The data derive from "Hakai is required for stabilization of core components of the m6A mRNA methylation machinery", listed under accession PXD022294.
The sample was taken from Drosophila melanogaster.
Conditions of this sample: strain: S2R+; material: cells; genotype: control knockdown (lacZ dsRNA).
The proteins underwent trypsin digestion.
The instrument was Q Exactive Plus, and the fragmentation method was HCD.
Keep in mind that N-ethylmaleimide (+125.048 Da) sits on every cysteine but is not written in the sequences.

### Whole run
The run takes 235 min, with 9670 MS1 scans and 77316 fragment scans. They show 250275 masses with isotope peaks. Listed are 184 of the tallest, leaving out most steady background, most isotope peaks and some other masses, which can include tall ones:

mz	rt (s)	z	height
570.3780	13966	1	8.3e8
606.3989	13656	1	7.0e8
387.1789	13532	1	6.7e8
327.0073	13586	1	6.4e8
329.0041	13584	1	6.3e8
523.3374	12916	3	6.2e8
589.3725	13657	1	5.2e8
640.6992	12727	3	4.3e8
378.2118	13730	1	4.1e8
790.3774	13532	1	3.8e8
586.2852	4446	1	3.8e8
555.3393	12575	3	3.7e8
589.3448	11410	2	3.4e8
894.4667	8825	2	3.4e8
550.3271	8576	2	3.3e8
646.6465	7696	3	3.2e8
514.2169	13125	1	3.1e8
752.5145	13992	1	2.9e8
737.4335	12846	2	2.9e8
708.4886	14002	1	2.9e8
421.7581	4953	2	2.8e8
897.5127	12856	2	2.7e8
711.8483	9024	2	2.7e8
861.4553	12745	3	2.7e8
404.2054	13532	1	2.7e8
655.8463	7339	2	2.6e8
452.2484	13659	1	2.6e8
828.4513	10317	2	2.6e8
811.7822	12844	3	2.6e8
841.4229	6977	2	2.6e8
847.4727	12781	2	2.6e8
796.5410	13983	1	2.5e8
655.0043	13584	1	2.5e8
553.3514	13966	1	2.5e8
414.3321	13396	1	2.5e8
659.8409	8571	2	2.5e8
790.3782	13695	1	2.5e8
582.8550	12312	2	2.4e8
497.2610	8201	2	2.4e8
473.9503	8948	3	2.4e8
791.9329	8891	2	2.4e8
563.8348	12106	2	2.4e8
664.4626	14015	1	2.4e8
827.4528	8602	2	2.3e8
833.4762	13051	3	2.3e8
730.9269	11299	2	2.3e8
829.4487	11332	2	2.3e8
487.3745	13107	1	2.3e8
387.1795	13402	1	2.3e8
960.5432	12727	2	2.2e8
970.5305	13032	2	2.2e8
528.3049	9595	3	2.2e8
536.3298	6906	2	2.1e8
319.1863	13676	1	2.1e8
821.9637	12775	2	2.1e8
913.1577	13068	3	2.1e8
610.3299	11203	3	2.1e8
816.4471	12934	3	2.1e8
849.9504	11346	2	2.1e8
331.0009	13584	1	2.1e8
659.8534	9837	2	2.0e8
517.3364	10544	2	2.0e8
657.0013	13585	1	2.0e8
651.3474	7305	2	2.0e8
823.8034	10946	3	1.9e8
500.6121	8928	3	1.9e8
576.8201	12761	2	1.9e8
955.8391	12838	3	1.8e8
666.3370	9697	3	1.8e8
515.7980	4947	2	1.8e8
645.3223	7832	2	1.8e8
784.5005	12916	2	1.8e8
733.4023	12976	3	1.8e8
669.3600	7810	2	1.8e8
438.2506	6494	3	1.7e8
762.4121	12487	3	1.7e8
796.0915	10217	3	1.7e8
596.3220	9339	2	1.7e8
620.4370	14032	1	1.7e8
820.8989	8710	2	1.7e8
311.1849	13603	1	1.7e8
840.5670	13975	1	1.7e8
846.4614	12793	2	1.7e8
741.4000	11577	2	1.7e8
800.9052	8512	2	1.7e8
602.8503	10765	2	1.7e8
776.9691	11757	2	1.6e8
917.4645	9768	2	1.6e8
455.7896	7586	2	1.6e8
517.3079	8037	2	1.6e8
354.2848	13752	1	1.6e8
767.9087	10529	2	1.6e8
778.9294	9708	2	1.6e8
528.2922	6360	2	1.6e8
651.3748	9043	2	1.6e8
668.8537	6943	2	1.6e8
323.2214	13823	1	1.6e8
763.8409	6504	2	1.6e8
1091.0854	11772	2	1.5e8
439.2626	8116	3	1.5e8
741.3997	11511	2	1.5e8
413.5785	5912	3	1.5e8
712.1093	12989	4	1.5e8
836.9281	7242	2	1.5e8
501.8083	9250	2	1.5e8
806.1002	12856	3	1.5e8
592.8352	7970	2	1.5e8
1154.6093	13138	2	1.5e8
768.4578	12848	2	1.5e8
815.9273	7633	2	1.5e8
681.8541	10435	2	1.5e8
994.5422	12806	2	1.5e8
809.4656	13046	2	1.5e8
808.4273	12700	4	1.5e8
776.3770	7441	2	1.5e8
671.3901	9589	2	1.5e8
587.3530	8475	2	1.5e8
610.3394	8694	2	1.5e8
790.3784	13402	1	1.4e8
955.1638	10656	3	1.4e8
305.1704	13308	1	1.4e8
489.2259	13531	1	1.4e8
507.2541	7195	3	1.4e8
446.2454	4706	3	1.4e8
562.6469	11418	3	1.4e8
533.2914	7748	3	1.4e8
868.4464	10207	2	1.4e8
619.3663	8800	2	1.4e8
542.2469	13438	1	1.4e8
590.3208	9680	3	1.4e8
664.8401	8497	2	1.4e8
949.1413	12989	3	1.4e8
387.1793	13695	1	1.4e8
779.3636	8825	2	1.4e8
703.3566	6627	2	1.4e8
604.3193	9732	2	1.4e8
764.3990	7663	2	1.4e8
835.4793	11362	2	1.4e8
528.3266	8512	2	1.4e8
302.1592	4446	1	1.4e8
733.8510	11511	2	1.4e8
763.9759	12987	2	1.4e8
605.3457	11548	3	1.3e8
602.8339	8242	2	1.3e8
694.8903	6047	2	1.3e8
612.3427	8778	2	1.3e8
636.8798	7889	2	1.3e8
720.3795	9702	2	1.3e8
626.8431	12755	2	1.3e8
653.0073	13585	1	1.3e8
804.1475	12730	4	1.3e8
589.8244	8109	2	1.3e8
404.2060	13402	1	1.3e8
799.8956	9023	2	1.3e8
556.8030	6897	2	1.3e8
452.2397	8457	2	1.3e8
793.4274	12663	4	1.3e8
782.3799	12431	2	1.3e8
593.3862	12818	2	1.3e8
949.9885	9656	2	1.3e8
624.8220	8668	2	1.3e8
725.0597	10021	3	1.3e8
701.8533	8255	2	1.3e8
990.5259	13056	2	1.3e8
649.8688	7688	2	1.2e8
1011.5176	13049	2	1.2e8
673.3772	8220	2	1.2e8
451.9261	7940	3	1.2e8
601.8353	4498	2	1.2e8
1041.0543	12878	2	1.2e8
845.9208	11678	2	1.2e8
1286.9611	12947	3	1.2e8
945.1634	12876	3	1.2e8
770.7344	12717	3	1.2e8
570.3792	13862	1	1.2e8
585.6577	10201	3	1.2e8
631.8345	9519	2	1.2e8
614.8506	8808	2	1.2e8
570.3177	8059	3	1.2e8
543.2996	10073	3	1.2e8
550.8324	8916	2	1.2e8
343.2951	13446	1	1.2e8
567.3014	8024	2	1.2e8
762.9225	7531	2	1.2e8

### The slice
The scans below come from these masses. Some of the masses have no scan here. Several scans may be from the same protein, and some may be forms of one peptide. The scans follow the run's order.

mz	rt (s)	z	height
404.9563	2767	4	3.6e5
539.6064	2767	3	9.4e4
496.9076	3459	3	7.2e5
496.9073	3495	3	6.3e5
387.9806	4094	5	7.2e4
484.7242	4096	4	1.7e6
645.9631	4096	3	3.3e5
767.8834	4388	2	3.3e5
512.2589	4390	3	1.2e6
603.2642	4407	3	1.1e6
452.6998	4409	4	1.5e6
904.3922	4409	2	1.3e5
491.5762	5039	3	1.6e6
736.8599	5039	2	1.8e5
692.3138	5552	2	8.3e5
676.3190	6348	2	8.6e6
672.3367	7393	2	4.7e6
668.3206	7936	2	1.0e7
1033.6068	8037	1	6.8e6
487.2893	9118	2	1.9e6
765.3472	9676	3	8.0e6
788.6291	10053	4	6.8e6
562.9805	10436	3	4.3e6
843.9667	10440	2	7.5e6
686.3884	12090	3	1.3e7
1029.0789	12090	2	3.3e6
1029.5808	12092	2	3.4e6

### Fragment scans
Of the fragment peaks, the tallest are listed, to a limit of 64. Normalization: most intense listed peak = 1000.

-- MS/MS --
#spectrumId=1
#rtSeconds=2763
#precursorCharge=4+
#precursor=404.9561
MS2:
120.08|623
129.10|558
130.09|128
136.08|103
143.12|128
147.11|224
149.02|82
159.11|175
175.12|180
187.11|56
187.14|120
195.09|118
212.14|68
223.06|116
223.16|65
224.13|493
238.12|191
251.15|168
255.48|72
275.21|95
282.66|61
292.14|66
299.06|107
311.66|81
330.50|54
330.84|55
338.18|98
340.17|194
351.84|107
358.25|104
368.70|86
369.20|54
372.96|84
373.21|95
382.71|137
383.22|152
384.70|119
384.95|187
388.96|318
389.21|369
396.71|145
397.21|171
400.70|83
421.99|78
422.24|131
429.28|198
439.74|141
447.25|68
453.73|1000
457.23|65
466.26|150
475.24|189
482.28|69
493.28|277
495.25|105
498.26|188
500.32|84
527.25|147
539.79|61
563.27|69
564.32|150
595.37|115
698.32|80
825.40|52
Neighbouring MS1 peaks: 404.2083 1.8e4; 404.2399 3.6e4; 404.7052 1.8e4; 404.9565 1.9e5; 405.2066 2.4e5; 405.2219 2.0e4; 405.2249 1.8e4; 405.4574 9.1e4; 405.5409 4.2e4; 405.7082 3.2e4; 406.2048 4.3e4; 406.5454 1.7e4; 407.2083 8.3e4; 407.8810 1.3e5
Best match: HLSHFGINM(+15.99)AAM(+15.99)KK
How sure: confident
Peak identities: immonium F 120.08; y1-H2O 129.10; y1-NH3 130.09; y1 147.11; a2 223.16; b4^2 238.12; b2 251.15; y2 275.21; y5^2 282.66; b5^2 311.66; b3 338.18; b6^2 340.17; b9^3 351.84; y3-CH4SO 358.25; parent-CH4SO^4 388.96; parent-CH4SO^4 M+1 389.21; b7^2 396.71; parent-NH3^4 400.70; y3 422.24; y4-CH4SO 429.28; a4 447.25; b8^2 453.73; b4-H2O 457.23; y9-CH4SO^2 466.26; b4 475.24; y4 493.28; y9^2 498.26; y5-CH4SO 500.32; b9^2 527.25; y10-NH3^2 563.27; y5 564.32; y7 825.40

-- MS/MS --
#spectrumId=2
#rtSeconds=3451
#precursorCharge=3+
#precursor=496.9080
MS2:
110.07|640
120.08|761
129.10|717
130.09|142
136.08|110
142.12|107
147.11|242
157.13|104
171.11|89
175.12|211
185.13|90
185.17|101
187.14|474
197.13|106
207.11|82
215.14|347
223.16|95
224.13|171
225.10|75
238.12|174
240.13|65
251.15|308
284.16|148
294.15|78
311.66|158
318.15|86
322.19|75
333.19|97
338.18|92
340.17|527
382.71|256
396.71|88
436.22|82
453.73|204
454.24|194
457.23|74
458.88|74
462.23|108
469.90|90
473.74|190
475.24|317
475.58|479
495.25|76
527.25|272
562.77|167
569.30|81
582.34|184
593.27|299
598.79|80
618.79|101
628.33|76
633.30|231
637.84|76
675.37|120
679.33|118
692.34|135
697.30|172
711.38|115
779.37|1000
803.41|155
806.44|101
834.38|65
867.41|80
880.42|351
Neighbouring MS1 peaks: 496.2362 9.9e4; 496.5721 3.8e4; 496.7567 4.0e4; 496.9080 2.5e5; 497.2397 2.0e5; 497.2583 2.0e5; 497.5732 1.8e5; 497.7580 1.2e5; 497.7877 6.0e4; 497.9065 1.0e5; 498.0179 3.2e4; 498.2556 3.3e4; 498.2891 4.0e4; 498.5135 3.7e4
Relative to scan 1, the neutral mass is about 128.09 Da lighter. The peaks in common include that scan's b4, b4^2, b5^2, b6^2, b7^2, b8^2, b9^2 and y1. Shifted by that mass: scan 1's y3 to 294.15 (y2 here), y5 to 436.22 (y4 here), y7 to 697.30 (y6 here).
Best match: HLSHFGINM(+15.99)AAM(+15.99)K
How sure: confident
Peak identities: immonium H 110.07; immonium F 120.08; y1-H2O 129.10; y1-NH3 130.09; y1 147.11; a2 223.16; b4^2 238.12; b2 251.15; y2 294.15; b5^2 311.66; b3 338.18; b6^2 340.17; b7^2 396.71; y4 436.22; b8^2 453.73; b4-H2O 457.23; b4 475.24; parent-CH4SO^3 475.58; b9^2 527.25; b10^2 562.77; y6-CH4SO 633.30; b6 679.33; y6 697.30; y8-CH4SO 803.41; y8 867.41

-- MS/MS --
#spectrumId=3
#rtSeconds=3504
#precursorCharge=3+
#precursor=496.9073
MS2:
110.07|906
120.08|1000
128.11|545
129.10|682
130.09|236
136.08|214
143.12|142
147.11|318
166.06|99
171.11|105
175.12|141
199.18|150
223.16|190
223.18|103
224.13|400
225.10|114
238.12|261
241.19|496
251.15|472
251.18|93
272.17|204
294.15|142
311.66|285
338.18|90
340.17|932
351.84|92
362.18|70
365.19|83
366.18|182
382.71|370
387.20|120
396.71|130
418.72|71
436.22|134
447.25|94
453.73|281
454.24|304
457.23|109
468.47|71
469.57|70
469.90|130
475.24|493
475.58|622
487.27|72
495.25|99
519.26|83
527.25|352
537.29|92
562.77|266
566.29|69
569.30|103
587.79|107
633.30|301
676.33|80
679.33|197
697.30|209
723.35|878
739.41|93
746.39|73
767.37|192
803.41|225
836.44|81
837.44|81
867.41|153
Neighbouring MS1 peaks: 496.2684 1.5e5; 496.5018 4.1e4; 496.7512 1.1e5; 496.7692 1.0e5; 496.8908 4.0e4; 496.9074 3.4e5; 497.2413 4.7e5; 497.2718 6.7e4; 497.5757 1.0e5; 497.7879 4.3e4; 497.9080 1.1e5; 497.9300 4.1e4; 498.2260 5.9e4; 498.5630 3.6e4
The same precursor as scan 2. Recurring here: that scan's b8^2, b9^2, b10^2, y1, y2, y4, y6 and y8.
Best match: HLSHFGINM(+15.99)AAM(+15.99)K
How sure: confident
Peak identities: immonium H 110.07; immonium F 120.08; y1-H2O 129.10; y1-NH3 130.09; internal GI-CO 143.12; y1 147.11; internal GI 171.11; a2 223.16; internal SH 225.10; b4^2 238.12; b2 251.15; y2 294.15; b5^2 311.66; b3 338.18; b6^2 340.17; y3 365.19; b7^2 396.71; y4 436.22; a4 447.25; b8^2 453.73; b4-H2O 457.23; b4 475.24; parent-CH4SO^3 475.58; y5-CH4SO 519.26; b9^2 527.25; b10^2 562.77; y6-CH4SO 633.30; y12^2 676.33; b6 679.33; y6 697.30; y7-CH4SO 746.39; y8-CH4SO 803.41; y8 867.41

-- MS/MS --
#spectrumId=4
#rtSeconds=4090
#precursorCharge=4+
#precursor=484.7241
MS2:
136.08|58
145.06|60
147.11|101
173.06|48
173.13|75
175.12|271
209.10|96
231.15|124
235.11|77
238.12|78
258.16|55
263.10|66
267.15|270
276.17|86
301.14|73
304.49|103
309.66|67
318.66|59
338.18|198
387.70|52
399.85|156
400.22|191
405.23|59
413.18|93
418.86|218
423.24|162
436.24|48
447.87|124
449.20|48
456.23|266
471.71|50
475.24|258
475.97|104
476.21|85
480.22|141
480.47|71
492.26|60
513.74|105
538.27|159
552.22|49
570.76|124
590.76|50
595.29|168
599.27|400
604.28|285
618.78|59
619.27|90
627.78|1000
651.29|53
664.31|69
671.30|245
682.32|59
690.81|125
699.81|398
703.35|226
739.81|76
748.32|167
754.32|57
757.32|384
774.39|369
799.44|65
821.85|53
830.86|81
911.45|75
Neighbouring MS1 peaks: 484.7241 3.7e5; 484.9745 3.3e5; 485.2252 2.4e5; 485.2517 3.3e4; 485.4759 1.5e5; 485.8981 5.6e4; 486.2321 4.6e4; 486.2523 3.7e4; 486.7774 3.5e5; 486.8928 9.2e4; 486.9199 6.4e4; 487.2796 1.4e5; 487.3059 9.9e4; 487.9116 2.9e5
Best match: KFFDGSGGNDHAVEHYR
How sure: confident
Peak identities: immonium Y 136.08; internal GS 145.06; internal DG 173.06; y1 175.12; internal HA 209.10; internal FD-CO 235.11; y3^2 238.12; b2-H2O 258.16; internal FD 263.10; b2 276.17; y7^3 304.49; y2 338.18; y6^2 387.70; y10^3 399.85; b3-H2O 405.23; y11^3 418.86; b3 423.24; y12^3 447.87; y7^2 456.23; y3 475.24; parent-H2O^4 480.22; parent-NH3^4 480.47; y8^2 513.74; b4 538.27; y9^2 570.76; y10-NH3^2 590.76; b5 595.29; y10^2 599.27; y4 604.28; y11-H2O^2 618.78; y11-NH3^2 619.27; y11^2 627.78; b6-H2O 664.31; y12^2 671.30; b6 682.32; y13-H2O^2 690.81; y13^2 699.81; y5 703.35; y14-H2O^2 748.32; y14^2 757.32; y6 774.39; y15-H2O^2 821.85; y15^2 830.86; y7 911.45

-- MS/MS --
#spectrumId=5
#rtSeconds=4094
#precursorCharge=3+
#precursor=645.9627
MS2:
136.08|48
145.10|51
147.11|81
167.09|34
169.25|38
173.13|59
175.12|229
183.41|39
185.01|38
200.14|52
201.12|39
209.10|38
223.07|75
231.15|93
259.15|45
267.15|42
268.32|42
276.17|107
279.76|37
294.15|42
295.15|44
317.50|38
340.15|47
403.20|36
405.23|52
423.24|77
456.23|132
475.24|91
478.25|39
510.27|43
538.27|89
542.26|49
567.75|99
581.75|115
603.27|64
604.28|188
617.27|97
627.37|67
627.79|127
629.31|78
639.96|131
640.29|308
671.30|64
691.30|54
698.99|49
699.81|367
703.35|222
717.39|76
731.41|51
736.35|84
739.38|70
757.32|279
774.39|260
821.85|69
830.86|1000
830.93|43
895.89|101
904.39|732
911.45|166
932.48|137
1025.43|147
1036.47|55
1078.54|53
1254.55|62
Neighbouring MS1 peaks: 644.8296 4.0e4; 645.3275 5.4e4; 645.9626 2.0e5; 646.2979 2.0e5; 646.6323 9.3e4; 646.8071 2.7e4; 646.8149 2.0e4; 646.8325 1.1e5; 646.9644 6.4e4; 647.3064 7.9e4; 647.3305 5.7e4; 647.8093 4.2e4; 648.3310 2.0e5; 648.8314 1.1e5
The same neutral mass as scan 4, in a different charge state and at about the same time. Shared peaks include that scan's y6, y7, y7^2, y11^2, y12^2, y13^2, y14^2 and y15^2.
Best match: KFFDGSGGNDHAVEHYR
How sure: confident
Peak identities: immonium Y 136.08; y1 175.12; internal HA 209.10; b2-NH3 259.15; internal FF-CO 267.15; b2 276.17; internal FF 295.15; b3-H2O 405.23; b3 423.24; y7^2 456.23; y3 475.24; a4 510.27; b4 538.27; b11^2 581.75; y16^3 603.27; y4 604.28; b12^2 617.27; y11^2 627.79; parent-H2O^3 639.96; parent-NH3^3 640.29; y12^2 671.30; y13-NH3^2 691.30; y13^2 699.81; y5 703.35; y14^2 757.32; y6 774.39; y15-H2O^2 821.85; y15^2 830.86; y16-NH3^2 895.89; y16^2 904.39; y7 911.45; b10 1025.43; y11 1254.55

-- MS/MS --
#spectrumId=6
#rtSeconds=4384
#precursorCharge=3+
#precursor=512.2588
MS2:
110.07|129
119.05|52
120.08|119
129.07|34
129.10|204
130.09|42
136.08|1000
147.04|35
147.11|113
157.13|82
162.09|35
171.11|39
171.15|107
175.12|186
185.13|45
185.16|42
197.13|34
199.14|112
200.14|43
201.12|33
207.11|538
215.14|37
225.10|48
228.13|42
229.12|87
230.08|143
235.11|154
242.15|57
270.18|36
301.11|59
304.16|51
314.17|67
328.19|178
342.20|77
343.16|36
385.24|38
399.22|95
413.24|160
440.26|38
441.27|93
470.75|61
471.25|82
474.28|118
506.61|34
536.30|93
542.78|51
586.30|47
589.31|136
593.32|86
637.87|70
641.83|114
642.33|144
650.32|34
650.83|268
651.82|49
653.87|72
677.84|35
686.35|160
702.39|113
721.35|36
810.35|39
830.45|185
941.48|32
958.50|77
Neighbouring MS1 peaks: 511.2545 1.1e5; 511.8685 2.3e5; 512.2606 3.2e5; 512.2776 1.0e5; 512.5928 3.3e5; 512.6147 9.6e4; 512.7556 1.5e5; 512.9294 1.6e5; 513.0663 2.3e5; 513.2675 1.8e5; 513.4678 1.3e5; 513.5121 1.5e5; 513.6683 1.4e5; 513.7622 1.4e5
Best match: YADNLQQLDNGKR
How sure: confident
Peak identities: immonium Y 136.08; y1 175.12; internal NL-CO 200.14; internal LD-CO 201.12; a2 207.11; internal NL 228.13; internal LD 229.12; internal DN 230.08; b2 235.11; internal LQ 242.15; internal ADN 301.11; internal DNL 343.16; y8-H2O^2 470.75; y8-NH3^2 471.25; y4 474.28; y9^2 536.30; y5 589.31; y10^2 593.32; y11-H2O^2 641.83; y11-NH3^2 642.33; y11^2 650.83; y12-NH3^2 677.84; y12^2 686.35; y6 702.39; y7 830.45; y8-NH3 941.48; y8 958.50

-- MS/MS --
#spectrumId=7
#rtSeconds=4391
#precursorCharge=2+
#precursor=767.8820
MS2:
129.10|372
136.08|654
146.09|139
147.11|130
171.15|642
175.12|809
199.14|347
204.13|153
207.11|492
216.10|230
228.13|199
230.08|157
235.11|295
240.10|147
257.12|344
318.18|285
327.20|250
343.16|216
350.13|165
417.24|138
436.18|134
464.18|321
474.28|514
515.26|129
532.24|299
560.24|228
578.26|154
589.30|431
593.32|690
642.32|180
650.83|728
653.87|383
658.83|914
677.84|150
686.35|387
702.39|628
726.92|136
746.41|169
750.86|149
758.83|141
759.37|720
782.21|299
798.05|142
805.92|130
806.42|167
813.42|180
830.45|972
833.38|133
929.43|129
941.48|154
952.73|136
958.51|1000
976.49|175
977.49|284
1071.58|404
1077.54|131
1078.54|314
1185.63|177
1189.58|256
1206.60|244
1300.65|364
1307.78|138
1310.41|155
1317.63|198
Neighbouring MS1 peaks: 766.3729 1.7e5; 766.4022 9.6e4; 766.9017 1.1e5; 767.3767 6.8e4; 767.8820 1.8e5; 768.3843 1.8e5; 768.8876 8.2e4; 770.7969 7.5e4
Same neutral mass as scan 6, at another charge and at about the same time. The peaks in common include scan 6's y4, y5, y6, y7, y8, y10^2, y11^2 and y12^2.
Best match: YADNLQQLDNGKR
How sure: confident
Peak identities: immonium Y 136.08; y1 175.12; a2 207.11; internal NL 228.13; internal DN 230.08; b2 235.11; internal QQ 257.12; internal DNL 343.16; b3 350.13; a4 436.18; b4 464.18; y4 474.28; b5-NH3 560.24; y5 589.30; y10^2 593.32; y11-NH3^2 642.32; y11^2 650.83; y12-NH3^2 677.84; y12^2 686.35; y6 702.39; parent-NH3^2 759.37; y7-NH3 813.42; y7 830.45; b7 833.38; b8-NH3 929.43; y8-NH3 941.48; y8 958.51; y9 1071.58; y10 1185.63; y11 1300.65

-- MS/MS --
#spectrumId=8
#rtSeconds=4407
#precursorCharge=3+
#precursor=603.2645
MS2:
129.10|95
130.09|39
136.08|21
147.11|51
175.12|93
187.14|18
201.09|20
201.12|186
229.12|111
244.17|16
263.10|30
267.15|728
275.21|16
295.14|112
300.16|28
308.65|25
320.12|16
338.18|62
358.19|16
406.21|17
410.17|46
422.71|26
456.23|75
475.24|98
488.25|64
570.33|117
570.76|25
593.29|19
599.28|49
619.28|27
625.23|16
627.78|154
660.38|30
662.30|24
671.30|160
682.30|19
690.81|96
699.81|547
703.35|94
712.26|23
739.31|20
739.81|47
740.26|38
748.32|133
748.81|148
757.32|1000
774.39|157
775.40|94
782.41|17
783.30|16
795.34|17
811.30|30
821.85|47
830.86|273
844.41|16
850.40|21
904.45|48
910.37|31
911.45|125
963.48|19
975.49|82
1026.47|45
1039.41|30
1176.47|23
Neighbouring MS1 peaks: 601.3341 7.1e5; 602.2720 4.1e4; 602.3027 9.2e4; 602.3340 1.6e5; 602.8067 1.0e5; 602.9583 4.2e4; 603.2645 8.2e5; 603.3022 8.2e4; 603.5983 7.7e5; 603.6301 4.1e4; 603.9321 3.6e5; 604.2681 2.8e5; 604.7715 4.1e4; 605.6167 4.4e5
Compared with scan 5, the neutral mass is about 128.09 Da lighter. Recurring here: that scan's y6, y7, y7^2, y11^2, y12^2, y13^2, y14^2 and y15^2. Moved by the same mass: that scan's b3 to 295.14 (b2 here), b4 to 410.17 (b3 here).
Best match: FFDGSGGNDHAVEHYR
How sure: confident
Peak identities: immonium Y 136.08; y1 175.12; internal FD 263.10; a2 267.15; b2 295.14; internal FDG 320.12; y2 338.18; b3 410.17; y7^2 456.23; y3 475.24; y9^2 570.76; y10^2 599.28; y11-NH3^2 619.28; y11^2 627.78; y12-H2O^2 662.30; y12^2 671.30; y13-H2O^2 690.81; y13^2 699.81; y5 703.35; y14-H2O^2 748.32; y14-NH3^2 748.81; y14^2 757.32; y6 774.39; y15-H2O^2 821.85; y15^2 830.86; y7 911.45; y8 1026.47
Likely interfering peptide: DLAEDAQWKK [z=2] - y1 147.11; b2 229.12; y2 275.21; b3 300.16; y5 660.38; y7 904.45; y8 975.49

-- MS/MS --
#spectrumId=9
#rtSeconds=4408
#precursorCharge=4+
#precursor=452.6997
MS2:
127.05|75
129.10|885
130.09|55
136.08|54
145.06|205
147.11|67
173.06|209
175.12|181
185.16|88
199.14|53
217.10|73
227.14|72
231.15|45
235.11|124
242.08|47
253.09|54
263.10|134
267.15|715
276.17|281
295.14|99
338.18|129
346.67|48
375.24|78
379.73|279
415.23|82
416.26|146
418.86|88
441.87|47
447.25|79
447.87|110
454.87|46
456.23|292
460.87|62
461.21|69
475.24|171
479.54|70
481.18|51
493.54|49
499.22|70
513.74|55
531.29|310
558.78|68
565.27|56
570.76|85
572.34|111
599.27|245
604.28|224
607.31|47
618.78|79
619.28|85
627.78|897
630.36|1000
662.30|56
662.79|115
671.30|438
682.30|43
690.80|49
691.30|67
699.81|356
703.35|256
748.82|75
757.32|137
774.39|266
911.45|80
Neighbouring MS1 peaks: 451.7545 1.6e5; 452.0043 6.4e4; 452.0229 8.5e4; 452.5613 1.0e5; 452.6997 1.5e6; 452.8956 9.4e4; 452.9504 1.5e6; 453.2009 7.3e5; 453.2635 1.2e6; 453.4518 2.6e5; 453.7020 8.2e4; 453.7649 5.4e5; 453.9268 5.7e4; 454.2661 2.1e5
The same neutral mass as scan 8, at another charge and at about the same time. Shared peaks include that scan's y7, y7^2, y9^2, y10^2, y11^2, y12^2, y13^2 and y14^2.
Best match: FFDGSGGNDHAVEHYR
How sure: confident
Peak identities: internal GS-H2O 127.05; immonium Y 136.08; internal GS 145.06; internal DG 173.06; y1 175.12; internal FD-CO 235.11; internal DH 253.09; internal FD 263.10; a2 267.15; b2 295.14; y2 338.18; y11^3 418.86; y12^3 447.87; y7^2 456.23; y3 475.24; y8^2 513.74; y9^2 570.76; y10^2 599.27; y4 604.28; y11-H2O^2 618.78; y11-NH3^2 619.28; y11^2 627.78; y12-H2O^2 662.30; y12-NH3^2 662.79; y12^2 671.30; y13-H2O^2 690.80; y13-NH3^2 691.30; y13^2 699.81; y5 703.35; y14-NH3^2 748.82; y14^2 757.32; y6 774.39; y7 911.45

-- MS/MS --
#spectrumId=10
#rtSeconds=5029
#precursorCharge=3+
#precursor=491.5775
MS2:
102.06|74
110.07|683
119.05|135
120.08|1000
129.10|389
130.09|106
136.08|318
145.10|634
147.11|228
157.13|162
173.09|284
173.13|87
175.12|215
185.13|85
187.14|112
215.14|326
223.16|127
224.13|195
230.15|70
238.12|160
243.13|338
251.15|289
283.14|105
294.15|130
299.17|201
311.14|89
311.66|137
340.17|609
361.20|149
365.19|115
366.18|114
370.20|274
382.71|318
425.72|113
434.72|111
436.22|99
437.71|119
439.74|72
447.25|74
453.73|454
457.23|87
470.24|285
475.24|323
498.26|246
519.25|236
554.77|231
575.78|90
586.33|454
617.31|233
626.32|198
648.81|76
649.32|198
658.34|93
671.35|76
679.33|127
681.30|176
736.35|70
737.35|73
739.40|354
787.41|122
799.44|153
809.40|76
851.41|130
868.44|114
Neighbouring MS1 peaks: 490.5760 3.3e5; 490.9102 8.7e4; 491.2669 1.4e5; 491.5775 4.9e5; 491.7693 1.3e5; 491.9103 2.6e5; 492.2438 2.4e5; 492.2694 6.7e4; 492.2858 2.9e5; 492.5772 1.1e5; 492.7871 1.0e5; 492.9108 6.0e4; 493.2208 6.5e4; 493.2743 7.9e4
Against scan 3, the neutral mass is about 15.99 Da lighter. The peaks in common include that scan's b5^2, b6, b6^2, b8^2, y1, y2, y3 and y4. Moved by the same mass, divided by the ion's charge: scan 3's b9^2 to 519.25, b10^2 to 554.77, y6 to 681.30, y8 to 851.41.
Best match: HLSHFGINMAAM(+15.99)K
How sure: confident
Peak identities: immonium H 110.07; immonium F 120.08; y1-H2O 129.10; y1-NH3 130.09; y1 147.11; a2 223.16; y2-CH4SO 230.15; b4^2 238.12; b2 251.15; y2 294.15; b5^2 311.66; b6^2 340.17; y3 365.19; y4 436.22; a4 447.25; b8^2 453.73; b4-H2O 457.23; parent-CH4SO^3 470.24; b4 475.24; b9^2 519.25; b10^2 554.77; y6-CH4SO 617.31; b6 679.33; y6 681.30; y8-CH4SO 787.41; y8 851.41

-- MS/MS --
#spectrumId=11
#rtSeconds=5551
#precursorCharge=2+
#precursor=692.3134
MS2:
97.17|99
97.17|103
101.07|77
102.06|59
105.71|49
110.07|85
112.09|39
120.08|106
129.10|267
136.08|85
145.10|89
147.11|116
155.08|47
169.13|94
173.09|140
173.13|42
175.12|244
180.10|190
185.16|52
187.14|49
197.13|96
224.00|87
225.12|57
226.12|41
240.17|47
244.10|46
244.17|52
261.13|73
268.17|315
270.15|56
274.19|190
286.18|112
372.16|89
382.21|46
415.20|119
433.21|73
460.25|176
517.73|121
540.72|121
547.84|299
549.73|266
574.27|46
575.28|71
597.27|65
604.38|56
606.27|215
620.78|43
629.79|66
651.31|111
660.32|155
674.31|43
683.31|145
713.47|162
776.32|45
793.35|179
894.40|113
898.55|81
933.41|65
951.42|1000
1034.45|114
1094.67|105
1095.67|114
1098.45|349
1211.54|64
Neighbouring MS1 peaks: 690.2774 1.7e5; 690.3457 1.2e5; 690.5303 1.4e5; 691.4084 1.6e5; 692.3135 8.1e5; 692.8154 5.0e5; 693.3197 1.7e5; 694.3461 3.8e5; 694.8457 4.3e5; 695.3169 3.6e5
Best match: ATLM(+15.99)GTW(+31.99)DGEVR
How sure: probable
Peak identities: immonium E 102.06; immonium R-NH3 112.09; a2 145.10; b2-H2O 155.08; b2 173.09; y1 175.12; internal LM(+15.99) 261.13; b3-H2O 268.17; y2 274.19; b3 286.18; b4-H2O 415.20; b4 433.21; y4 460.25; y9-CH4SO^2 517.73; y9-H2O^2 540.72; y9^2 549.73; y10-CH4SO^2 574.27; y5 575.28; y10-H2O^2 597.27; y10^2 606.27; parent-CH4SO^2 660.32; parent-H2O^2 683.31; y6-NH3 776.32; y6 793.35; y7 894.40; y8-H2O 933.41; y8 951.42; y9-CH4SO 1034.45; y9 1098.45; y10 1211.54

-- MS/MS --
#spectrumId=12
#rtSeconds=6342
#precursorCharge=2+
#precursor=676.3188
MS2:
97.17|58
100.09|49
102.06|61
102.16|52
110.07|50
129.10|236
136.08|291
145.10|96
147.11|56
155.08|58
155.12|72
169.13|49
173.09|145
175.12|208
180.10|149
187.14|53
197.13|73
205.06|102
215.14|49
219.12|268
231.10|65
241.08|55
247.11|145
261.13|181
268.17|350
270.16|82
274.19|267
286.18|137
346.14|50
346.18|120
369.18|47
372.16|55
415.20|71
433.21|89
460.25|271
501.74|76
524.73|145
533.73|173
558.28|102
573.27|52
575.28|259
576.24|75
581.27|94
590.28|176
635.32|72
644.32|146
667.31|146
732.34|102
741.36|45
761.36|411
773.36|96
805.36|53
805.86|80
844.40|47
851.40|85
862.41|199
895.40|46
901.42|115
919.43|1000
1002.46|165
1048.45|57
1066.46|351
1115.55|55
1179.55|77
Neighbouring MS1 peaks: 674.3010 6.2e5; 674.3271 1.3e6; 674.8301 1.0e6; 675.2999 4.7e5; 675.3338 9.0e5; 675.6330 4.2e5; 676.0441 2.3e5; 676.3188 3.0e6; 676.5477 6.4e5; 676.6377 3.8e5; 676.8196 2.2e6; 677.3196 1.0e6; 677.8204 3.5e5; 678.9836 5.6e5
Relative to scan 11, this peptide measures about 31.99 Da lighter. Recurring here: that scan's b2, b3, b4, y1, y2, y4 and y5. Shifted by that mass, divided by the ion's charge: that scan's y6 to 761.36, y7 to 862.41, y8 to 919.43, y9 to 1066.46, y9^2 to 533.73.
Best match: ATLM(+15.99)GTWDGEVR
How sure: confident
Peak identities: immonium E 102.06; a2 145.10; b2-H2O 155.08; b2 173.09; y1 175.12; internal TL-CO 187.14; internal TL-H2O 197.13; internal M(+15.99)G 205.06; internal TL 215.14; internal LM(+15.99) 261.13; b3-H2O 268.17; y2 274.19; b3 286.18; b4-H2O 415.20; b4 433.21; y4 460.25; y9-CH4SO^2 501.74; y9-H2O^2 524.73; y9^2 533.73; y10-CH4SO^2 558.28; b6-H2O 573.27; y5 575.28; y10-H2O^2 581.27; y10^2 590.28; parent-CH4SO^2 644.32; parent-H2O^2 667.31; y6 761.36; y7-H2O 844.40; y7 862.41; y8-H2O 901.42; y8 919.43; y9-CH4SO 1002.46; y9-H2O 1048.45; y9 1066.46; y10-CH4SO 1115.55; y10 1179.55

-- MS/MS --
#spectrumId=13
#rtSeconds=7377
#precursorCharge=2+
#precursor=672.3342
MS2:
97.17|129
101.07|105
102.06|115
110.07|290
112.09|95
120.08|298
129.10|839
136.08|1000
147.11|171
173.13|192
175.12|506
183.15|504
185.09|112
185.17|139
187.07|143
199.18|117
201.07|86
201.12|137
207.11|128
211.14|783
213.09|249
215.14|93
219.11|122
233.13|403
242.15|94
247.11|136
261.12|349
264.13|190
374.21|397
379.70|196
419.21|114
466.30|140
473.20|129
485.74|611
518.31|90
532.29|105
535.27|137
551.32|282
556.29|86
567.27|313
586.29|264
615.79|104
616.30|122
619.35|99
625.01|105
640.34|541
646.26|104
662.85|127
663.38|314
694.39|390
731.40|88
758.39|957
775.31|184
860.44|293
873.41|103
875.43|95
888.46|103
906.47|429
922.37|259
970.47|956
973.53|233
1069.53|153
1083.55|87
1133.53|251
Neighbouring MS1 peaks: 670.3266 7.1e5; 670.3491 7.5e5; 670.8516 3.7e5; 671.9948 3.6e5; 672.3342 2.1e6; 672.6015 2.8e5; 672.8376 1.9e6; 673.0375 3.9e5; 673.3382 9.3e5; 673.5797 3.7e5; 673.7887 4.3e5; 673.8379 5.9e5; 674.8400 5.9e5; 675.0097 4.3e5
Best match: LPYPDPELPM(+15.99)R
How sure: confident
Peak identities: immonium E 102.06; immonium R-NH3 112.09; immonium Y 136.08; y1 175.12; a2 183.15; internal PD-CO 185.09; b2 211.14; internal PD 213.09; internal PY-CO 233.13; internal PY 261.12; b3 374.21; y6^2 379.70; y3 419.21; internal PYPD 473.20; y8^2 485.74; y4 532.29; y9-CH4SO^2 535.27; y9^2 567.27; b5 586.29; y10^2 615.79; y10^2 M+1 616.30; parent-CH4SO^2 640.34; y6-CH4SO 694.39; y6 758.39; y7 873.41; y8-CH4SO 906.47; y8 970.47; y9-CH4SO 1069.53; y9 1133.53

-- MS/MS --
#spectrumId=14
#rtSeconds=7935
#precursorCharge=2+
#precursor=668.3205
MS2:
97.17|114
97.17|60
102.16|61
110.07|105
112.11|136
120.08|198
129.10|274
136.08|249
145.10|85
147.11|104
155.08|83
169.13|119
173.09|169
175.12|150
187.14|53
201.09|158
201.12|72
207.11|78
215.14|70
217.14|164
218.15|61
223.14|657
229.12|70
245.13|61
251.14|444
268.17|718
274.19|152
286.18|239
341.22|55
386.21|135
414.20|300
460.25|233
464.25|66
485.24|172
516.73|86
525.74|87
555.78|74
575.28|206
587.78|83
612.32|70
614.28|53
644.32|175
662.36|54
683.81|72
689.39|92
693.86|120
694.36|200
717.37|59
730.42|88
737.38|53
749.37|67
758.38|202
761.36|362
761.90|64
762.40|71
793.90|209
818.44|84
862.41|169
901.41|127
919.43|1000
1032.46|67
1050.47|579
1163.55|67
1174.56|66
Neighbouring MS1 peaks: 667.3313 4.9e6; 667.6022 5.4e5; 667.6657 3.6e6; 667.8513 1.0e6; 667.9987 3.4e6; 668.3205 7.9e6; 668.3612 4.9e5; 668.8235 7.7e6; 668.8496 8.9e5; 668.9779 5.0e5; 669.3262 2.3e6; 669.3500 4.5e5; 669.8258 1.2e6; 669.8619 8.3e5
Relative to scan 12, this peptide measures about 16.00 Da lighter. The peaks in common include that scan's b2, b3, y1, y2, y4, y7 and y8. Moved by the same mass, divided by the ion's charge: scan 12's y9 to 1050.47, y9^2 to 525.74, y10 to 1163.55.
Best match: ATLMGTWDGEVR
How sure: confident
Peak identities: a2 145.10; b2-H2O 155.08; b2 173.09; y1 175.12; internal TL-CO 187.14; internal EV-CO 201.12; internal TL 215.14; internal LM-CO 217.14; internal EV 229.12; internal LM 245.13; b3-H2O 268.17; y2 274.19; b3 286.18; y3-NH3 386.21; y4 460.25; y9-H2O^2 516.73; y9^2 525.74; b7 761.36; y7 862.41; y8-H2O 901.41; y8 919.43; y9-H2O 1032.46; y9 1050.47; y10 1163.55

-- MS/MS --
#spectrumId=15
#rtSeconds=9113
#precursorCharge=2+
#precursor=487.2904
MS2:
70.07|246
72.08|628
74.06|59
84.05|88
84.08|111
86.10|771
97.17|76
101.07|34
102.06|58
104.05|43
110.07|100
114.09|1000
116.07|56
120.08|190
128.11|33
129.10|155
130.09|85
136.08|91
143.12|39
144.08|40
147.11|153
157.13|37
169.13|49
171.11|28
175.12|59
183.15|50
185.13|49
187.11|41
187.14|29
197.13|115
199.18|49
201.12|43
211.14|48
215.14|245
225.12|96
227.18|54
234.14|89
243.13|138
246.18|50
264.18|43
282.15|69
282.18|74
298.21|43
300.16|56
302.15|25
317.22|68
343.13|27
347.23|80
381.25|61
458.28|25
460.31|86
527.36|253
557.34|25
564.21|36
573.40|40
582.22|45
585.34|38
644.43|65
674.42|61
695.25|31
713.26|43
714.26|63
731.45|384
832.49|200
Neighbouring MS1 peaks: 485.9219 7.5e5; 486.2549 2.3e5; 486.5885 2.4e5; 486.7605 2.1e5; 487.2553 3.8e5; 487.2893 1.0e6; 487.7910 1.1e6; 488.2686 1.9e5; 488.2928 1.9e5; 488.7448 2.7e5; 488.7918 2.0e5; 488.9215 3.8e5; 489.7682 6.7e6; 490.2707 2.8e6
Best match: (+42.01)-VTGFPLAVK
How sure: likely
Peak identities: immonium P 70.07; immonium V 72.08; immonium T 74.06; immonium K-NH3 84.08; immonium L/I 86.10; a1 114.09; immonium F 120.08; y1-H2O 129.10; y1-NH3 130.09; internal AV-CO 143.12; y1 147.11; internal LA-CO 157.13; internal AV 171.11; internal PL-CO 183.15; internal LA 185.13; internal PL 211.14; a2 215.14; b2-H2O 225.12; b2 243.13; y2 246.18; y5^2 264.18; b3-H2O 282.15; internal PLA 282.18; b3 300.16; internal GFP 302.15; y3 317.22; internal PLAV 381.25; y5 527.36; y6 674.42; y7 731.45; y8 832.49

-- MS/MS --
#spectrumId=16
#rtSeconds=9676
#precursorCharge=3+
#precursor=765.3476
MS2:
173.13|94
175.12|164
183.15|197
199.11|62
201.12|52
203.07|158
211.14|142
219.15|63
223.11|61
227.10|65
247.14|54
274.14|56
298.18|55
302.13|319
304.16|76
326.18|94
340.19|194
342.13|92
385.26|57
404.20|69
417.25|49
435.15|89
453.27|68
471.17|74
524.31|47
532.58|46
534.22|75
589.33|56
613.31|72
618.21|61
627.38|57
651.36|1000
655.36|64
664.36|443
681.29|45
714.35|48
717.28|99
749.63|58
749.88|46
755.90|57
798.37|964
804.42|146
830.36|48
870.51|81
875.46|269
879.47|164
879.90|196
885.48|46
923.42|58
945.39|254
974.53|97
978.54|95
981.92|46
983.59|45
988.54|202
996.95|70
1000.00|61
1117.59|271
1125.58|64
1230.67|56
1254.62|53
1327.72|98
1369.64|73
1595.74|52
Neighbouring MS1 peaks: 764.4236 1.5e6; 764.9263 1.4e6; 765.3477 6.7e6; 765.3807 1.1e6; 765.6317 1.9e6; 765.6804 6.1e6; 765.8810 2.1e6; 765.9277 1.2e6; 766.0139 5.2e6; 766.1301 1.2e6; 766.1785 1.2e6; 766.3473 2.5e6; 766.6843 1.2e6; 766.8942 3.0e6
Best match: SDVFSYPEDEM(+15.99)VLDPHLER
How sure: confident
Peak identities: y1 175.12; internal PE-CO 199.11; b2 203.07; internal VF-CO 219.15; internal PE 227.10; internal VF 247.14; a3 274.14; b3 302.13; y2 304.16; y5^2 326.18; internal PED 342.13; y3 417.25; internal PEDE 471.17; internal PEDEM(+15.99) 618.21; y5 651.36; b6-H2O 681.29; internal PEDEM(+15.99)V 717.28; y13^2 798.37; y7 879.47; y14^2 879.90; y15^2 923.42; y8 978.54; y16^2 996.95; y9 1125.58; y10 1254.62; y11 1369.64; y13 1595.74

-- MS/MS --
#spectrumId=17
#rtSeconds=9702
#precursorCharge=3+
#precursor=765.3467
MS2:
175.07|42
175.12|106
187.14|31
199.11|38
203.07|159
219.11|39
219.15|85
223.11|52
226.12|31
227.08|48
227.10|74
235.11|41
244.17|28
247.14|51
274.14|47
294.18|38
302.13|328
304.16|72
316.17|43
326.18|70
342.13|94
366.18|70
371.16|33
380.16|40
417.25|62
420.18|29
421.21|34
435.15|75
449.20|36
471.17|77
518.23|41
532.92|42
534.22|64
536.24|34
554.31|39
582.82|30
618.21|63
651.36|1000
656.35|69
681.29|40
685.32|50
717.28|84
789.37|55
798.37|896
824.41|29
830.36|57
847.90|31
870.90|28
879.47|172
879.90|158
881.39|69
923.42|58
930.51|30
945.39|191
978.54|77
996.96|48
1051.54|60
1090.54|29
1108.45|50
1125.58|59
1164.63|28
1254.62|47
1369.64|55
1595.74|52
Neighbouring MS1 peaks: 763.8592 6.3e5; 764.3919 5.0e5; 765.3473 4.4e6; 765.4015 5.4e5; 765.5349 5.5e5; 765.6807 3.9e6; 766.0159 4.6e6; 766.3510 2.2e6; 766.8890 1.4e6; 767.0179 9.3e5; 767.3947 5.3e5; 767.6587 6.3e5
The same precursor as scan 16 and at about the same time. Recurring here: that scan's y9, y10, y11, y13, y13^2, y14^2, y15^2 and y16^2.
Best match: SDVFSYPEDEM(+15.99)VLDPHLER
How sure: confident
Peak identities: a2 175.07; y1 175.12; internal PE-CO 199.11; b2 203.07; internal VF-CO 219.15; internal PE 227.10; internal FS 235.11; internal VF 247.14; a3 274.14; b3 302.13; y2 304.16; y5^2 326.18; internal PED 342.13; y3 417.25; a4 421.21; b4 449.20; internal PEDE 471.17; b5-H2O 518.23; b5 536.24; y4 554.31; internal PEDEM(+15.99) 618.21; y5 651.36; b6-H2O 681.29; y11^2 685.32; internal PEDEM(+15.99)V 717.28; y13-H2O^2 789.37; y13^2 798.37; y14-CH4SO^2 847.90; y14-H2O^2 870.90; y7 879.47; y14^2 879.90; y15^2 923.42; y8 978.54; y16^2 996.96; y9 1125.58; y10 1254.62; y11 1369.64; y13 1595.74

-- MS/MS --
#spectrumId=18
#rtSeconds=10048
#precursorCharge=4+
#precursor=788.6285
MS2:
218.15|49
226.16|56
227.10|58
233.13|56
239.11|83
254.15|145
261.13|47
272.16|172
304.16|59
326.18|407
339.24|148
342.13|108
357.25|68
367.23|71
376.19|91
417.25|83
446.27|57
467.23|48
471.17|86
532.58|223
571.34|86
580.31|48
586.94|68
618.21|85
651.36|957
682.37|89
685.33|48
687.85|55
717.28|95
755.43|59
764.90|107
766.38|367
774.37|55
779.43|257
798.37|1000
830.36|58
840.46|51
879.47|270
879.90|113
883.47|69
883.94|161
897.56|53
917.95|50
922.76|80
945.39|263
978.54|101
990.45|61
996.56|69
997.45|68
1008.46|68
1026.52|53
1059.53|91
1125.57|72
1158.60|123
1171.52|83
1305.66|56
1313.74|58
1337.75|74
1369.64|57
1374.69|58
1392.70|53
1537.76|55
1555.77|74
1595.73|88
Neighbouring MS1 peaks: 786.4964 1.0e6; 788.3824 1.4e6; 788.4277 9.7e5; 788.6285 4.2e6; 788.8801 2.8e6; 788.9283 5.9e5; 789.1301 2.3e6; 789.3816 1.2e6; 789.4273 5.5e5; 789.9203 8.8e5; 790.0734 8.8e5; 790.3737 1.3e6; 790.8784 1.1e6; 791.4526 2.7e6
Best match: LGTITADGKSDVFSYPEDEM(+15.99)VLDPHLER with an M+1 precursor
How sure: confident
Peak identities: internal PE 227.10; b3-H2O 254.15; b3 272.16; y2 304.16; y5^2 326.18; internal PED 342.13; b4-H2O 367.23; y3 417.25; internal PEDE 471.17; y13^3 532.58; y14^3 586.94; internal PEDEM(+15.99) 618.21; y5 651.36; y11^2 685.33; b14-H2O^2 687.85; internal PEDEM(+15.99)V 717.28; y6 766.38; y13^2 798.37; y7 879.47; y14^2 879.90; y24^3 922.76; y8 978.54; b11 1059.53; y9 1125.57; b12 1158.60; b13 1305.66; y11 1369.64; b14-H2O 1374.69; b14 1392.70; b15-H2O 1537.76; b15 1555.77; y13 1595.73

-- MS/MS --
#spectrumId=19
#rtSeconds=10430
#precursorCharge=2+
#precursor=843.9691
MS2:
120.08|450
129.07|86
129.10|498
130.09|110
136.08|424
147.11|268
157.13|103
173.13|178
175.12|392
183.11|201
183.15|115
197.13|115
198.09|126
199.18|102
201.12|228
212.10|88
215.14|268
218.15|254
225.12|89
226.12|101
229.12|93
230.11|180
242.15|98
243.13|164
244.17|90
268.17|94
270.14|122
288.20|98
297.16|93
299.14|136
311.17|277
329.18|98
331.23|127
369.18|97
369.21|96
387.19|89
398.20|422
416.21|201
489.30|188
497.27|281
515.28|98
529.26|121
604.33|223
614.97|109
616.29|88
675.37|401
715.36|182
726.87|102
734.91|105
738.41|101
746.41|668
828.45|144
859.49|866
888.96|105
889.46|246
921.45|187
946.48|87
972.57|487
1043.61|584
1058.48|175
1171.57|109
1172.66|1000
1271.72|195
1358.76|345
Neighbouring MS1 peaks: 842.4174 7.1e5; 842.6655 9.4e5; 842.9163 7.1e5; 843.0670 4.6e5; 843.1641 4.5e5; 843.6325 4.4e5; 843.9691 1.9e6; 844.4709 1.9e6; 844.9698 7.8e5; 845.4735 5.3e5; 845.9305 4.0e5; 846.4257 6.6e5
Best match: VTQSVEAILAADSAIAK
How sure: confident
Peak identities: y1-H2O 129.10; y1-NH3 130.09; y1 147.11; a2 173.13; b2-H2O 183.11; b2 201.12; internal TQ-H2O 212.10; y2 218.15; internal VE 229.12; internal TQ 230.11; b3-H2O 311.17; b3 329.18; y3 331.23; internal SVEA 387.19; b4-H2O 398.20; b4 416.21; y5 489.30; b5-H2O 497.27; b5 515.28; y6 604.33; y7 675.37; b7 715.36; y15-H2O^2 734.91; y8 746.41; b8 828.45; y9 859.49; y10 972.57; y11 1043.61; y12 1172.66; y13 1271.72; y14 1358.76

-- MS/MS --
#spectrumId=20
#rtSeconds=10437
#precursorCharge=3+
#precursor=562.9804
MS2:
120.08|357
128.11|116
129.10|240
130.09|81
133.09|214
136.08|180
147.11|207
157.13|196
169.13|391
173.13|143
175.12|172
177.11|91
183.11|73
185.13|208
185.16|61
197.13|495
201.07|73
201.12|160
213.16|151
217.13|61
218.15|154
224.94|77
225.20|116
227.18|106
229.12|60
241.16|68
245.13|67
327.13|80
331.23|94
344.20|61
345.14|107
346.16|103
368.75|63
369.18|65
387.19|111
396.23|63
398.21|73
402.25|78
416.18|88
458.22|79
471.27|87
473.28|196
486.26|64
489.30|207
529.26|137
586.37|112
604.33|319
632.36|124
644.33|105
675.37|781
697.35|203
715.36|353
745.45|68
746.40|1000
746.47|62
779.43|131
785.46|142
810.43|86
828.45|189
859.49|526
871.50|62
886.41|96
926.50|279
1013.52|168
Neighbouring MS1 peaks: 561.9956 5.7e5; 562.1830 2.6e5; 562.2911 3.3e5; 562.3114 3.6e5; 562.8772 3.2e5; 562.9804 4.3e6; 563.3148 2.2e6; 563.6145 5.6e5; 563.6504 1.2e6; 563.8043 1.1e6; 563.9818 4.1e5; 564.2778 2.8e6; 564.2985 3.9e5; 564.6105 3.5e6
Same neutral mass as scan 19, in a different charge state and at about the same time. Recurring here: that scan's y1, y2, y3, y5, y6, y7, y8 and y9.
Best match: VTQSVEAILAADSAIAK
How sure: confident
Peak identities: y1-H2O 129.10; y1-NH3 130.09; y1 147.11; internal AI-CO 157.13; a2 173.13; b2-H2O 183.11; internal AI 185.13; b2 201.12; y2 218.15; internal IL 227.18; internal VE 229.12; y3 331.23; internal AADS 345.14; internal SVEA 387.19; b4-H2O 398.21; y5 489.30; y6 604.33; b6 644.33; y7 675.37; b7-H2O 697.35; b7 715.36; y8 746.40; b8-H2O 810.43; b8 828.45; y9 859.49

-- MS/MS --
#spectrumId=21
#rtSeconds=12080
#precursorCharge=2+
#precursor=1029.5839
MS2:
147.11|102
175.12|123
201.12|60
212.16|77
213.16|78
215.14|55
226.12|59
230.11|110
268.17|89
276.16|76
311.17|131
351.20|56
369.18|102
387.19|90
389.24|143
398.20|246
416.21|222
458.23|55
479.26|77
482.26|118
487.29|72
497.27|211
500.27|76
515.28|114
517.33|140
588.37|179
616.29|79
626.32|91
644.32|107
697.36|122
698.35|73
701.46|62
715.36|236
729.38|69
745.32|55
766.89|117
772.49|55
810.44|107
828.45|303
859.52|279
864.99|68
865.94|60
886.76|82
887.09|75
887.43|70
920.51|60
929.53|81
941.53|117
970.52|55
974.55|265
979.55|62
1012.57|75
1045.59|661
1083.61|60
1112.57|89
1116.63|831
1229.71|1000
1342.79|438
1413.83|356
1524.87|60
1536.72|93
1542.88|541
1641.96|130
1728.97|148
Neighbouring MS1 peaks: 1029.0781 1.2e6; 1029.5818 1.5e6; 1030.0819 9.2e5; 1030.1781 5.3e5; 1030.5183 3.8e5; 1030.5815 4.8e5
Best match: VTQSVEAILAADSAIAKLEK with an M+1 precursor
How sure: confident
Peak identities: y1 147.11; b2 201.12; internal TQ 230.11; y2 276.16; b3-H2O 311.17; internal SVEA 387.19; y3 389.24; b4-H2O 398.20; b4 416.21; a5 487.29; b5-H2O 497.27; b5 515.28; y4 517.33; y5 588.37; b6-H2O 626.32; b6 644.32; b7-H2O 697.36; y6 701.46; b7 715.36; y7 772.49; b8-H2O 810.44; b8 828.45; y8 859.52; y17^2 864.99; y18-NH3^2 920.51; b9 941.53; y9 974.55; y19^2 979.55; b10 1012.57; y10 1045.59; b11 1083.61; y11 1116.63; y12 1229.71; y13 1342.79; y14 1413.83; y15-H2O 1524.87; y15 1542.88; y16 1641.96; y17 1728.97

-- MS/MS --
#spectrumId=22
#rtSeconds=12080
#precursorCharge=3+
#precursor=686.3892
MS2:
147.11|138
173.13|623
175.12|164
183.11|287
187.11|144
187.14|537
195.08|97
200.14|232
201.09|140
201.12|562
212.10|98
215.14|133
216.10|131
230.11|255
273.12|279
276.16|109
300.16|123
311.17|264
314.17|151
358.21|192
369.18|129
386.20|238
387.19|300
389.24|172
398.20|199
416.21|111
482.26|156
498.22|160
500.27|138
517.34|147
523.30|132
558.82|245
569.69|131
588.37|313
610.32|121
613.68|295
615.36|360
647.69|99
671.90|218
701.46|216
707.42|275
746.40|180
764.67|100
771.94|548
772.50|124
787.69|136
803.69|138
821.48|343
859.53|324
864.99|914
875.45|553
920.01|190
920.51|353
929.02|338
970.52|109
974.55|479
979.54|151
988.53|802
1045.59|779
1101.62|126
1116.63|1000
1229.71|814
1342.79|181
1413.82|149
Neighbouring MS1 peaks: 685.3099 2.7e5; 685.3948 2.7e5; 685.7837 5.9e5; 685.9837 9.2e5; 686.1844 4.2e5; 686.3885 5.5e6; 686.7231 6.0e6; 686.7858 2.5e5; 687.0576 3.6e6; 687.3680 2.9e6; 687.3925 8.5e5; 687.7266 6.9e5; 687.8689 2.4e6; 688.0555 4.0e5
Relative to scan 19, the neutral mass is about 370.22 Da heavier. Shared peaks include scan 19's b2, b4 and y1. Shifted by that mass: scan 19's y2 to 588.37 (y5 here), y3 to 701.46 (y6 here), y5 to 859.53 (y8 here), y6 to 974.55 (y9 here), y7 to 1045.59 (y10 here).
Best match: VTQSVEAILAADSAIAKLEK
How sure: confident
Peak identities: y1 147.11; a2 173.13; b2-H2O 183.11; internal SV 187.11; internal AK 200.14; internal EA 201.09; b2 201.12; internal TQ-H2O 212.10; internal QS 216.10; internal TQ 230.11; y2 276.16; internal VEA 300.16; b3-H2O 311.17; internal EAI 314.17; internal SVEA 387.19; y3 389.24; b4-H2O 398.20; b4 416.21; y4 517.34; y10^2 523.30; y11^2 558.82; y5 588.37; y12^2 615.36; y13^2 671.90; y6 701.46; y14^2 707.42; y15^2 771.94; y7 772.50; y16^2 821.48; y8 859.53; y17^2 864.99; y18-H2O^2 920.01; y18-NH3^2 920.51; y18^2 929.02; y9 974.55; y19^2 979.54; y10 1045.59; y11 1116.63; y12 1229.71; y13 1342.79; y14 1413.82
Likely interfering peptide: ASNILEDLETLR [z=2] - y1 175.12; b3 273.12; b4 386.20; y6 746.40; y7 875.45; y8 988.53; y9 1101.62

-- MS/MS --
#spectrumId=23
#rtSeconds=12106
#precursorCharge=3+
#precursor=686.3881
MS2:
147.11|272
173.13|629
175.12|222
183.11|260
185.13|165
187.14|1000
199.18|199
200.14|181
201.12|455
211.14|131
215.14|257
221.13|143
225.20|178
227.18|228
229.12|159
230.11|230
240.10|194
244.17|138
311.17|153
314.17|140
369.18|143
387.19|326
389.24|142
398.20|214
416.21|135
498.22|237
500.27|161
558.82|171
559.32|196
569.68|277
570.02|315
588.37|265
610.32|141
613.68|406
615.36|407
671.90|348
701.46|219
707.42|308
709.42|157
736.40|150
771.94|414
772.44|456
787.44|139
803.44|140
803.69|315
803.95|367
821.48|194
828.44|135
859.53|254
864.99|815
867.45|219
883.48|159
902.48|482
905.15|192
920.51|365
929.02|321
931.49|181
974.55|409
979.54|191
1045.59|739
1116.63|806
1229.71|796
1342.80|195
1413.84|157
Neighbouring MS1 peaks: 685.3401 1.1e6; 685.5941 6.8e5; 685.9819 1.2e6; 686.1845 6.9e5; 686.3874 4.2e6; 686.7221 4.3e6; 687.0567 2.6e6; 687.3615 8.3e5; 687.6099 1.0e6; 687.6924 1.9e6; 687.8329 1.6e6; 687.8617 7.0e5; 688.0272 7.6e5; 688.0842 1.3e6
Same precursor as scan 22 and at about the same time. Recurring here: scan 22's y13^2, y14, y14^2, y15^2, y16^2, y17^2, y18^2 and y19^2.
Best match: VTQSVEAILAADSAIAKLEK
How sure: confident
Peak identities: y1 147.11; a2 173.13; b2-H2O 183.11; internal AI 185.13; internal IL-CO 199.18; internal AK 200.14; b2 201.12; internal IL 227.18; internal VE 229.12; internal TQ 230.11; b3-H2O 311.17; internal EAI 314.17; internal SVEA 387.19; y3 389.24; b4-H2O 398.20; b4 416.21; y11^2 558.82; y11^2 M+1 559.32; y5 588.37; y12^2 615.36; y13^2 671.90; y6 701.46; y14^2 707.42; y15^2 771.94; y15^2 M+1 772.44; y16^2 821.48; b8 828.44; y8 859.53; y17^2 864.99; y18-NH3^2 920.51; y18^2 929.02; y9 974.55; y19^2 979.54; y10 1045.59; y11 1116.63; y12 1229.71; y13 1342.80; y14 1413.84

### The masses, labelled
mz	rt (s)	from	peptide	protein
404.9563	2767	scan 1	HLSHFGINM(+15.99)AAM(+15.99)KK	Usp5
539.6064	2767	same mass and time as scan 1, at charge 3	HLSHFGINM(+15.99)AAM(+15.99)KK	Usp5
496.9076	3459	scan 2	HLSHFGINM(+15.99)AAM(+15.99)K	Usp5
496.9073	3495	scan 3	HLSHFGINM(+15.99)AAM(+15.99)K	Usp5
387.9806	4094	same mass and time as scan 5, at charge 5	KFFDGSGGNDHAVEHYR	Usp5
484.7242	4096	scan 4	KFFDGSGGNDHAVEHYR	Usp5
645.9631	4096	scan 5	KFFDGSGGNDHAVEHYR	Usp5
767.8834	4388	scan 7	YADNLQQLDNGKR	Usp5
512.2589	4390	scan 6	YADNLQQLDNGKR	Usp5
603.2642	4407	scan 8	FFDGSGGNDHAVEHYR	Usp5
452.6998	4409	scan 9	FFDGSGGNDHAVEHYR	Usp5
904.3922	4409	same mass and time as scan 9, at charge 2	FFDGSGGNDHAVEHYR	Usp5
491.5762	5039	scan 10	HLSHFGINMAAM(+15.99)K	Usp5
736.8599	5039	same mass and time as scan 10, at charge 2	HLSHFGINMAAM(+15.99)K	Usp5
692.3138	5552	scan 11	ATLM(+15.99)GTW(+31.99)DGEVR	Usp5
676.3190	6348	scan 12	ATLM(+15.99)GTWDGEVR	Usp5
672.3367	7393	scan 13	LPYPDPELPM(+15.99)R	Usp5
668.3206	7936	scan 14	ATLMGTWDGEVR	Usp5
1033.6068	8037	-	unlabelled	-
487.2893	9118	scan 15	(+42.01)-VTGFPLAVK (uncertain)	Usp5, if the peptide is right
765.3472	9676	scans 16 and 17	SDVFSYPEDEM(+15.99)VLDPHLER	Usp5
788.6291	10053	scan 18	LGTITADGKSDVFSYPEDEM(+15.99)VLDPHLER with an M+1 precursor	Usp5
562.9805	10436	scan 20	VTQSVEAILAADSAIAK	Usp5
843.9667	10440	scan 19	VTQSVEAILAADSAIAK	Usp5
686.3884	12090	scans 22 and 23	VTQSVEAILAADSAIAKLEK	Usp5
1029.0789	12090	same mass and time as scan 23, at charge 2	VTQSVEAILAADSAIAKLEK	Usp5
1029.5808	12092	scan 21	VTQSVEAILAADSAIAKLEK with an M+1 precursor	Usp5

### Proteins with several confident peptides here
- Scans 1, 2, 3, 4, 5, 6, 7, 8, 9, 10, 11, 12, 13, 14, 16, 17, 18, 19, 20, 21, 22 and 23: 11 peptides of Ubiquitin carboxyl-terminal hydrolase (Usp5, Q9VZU7). These scans cover residues 137-179, 184-196, 227-243 and 253-294 of its 827 residues. Scan 15 may belong here too.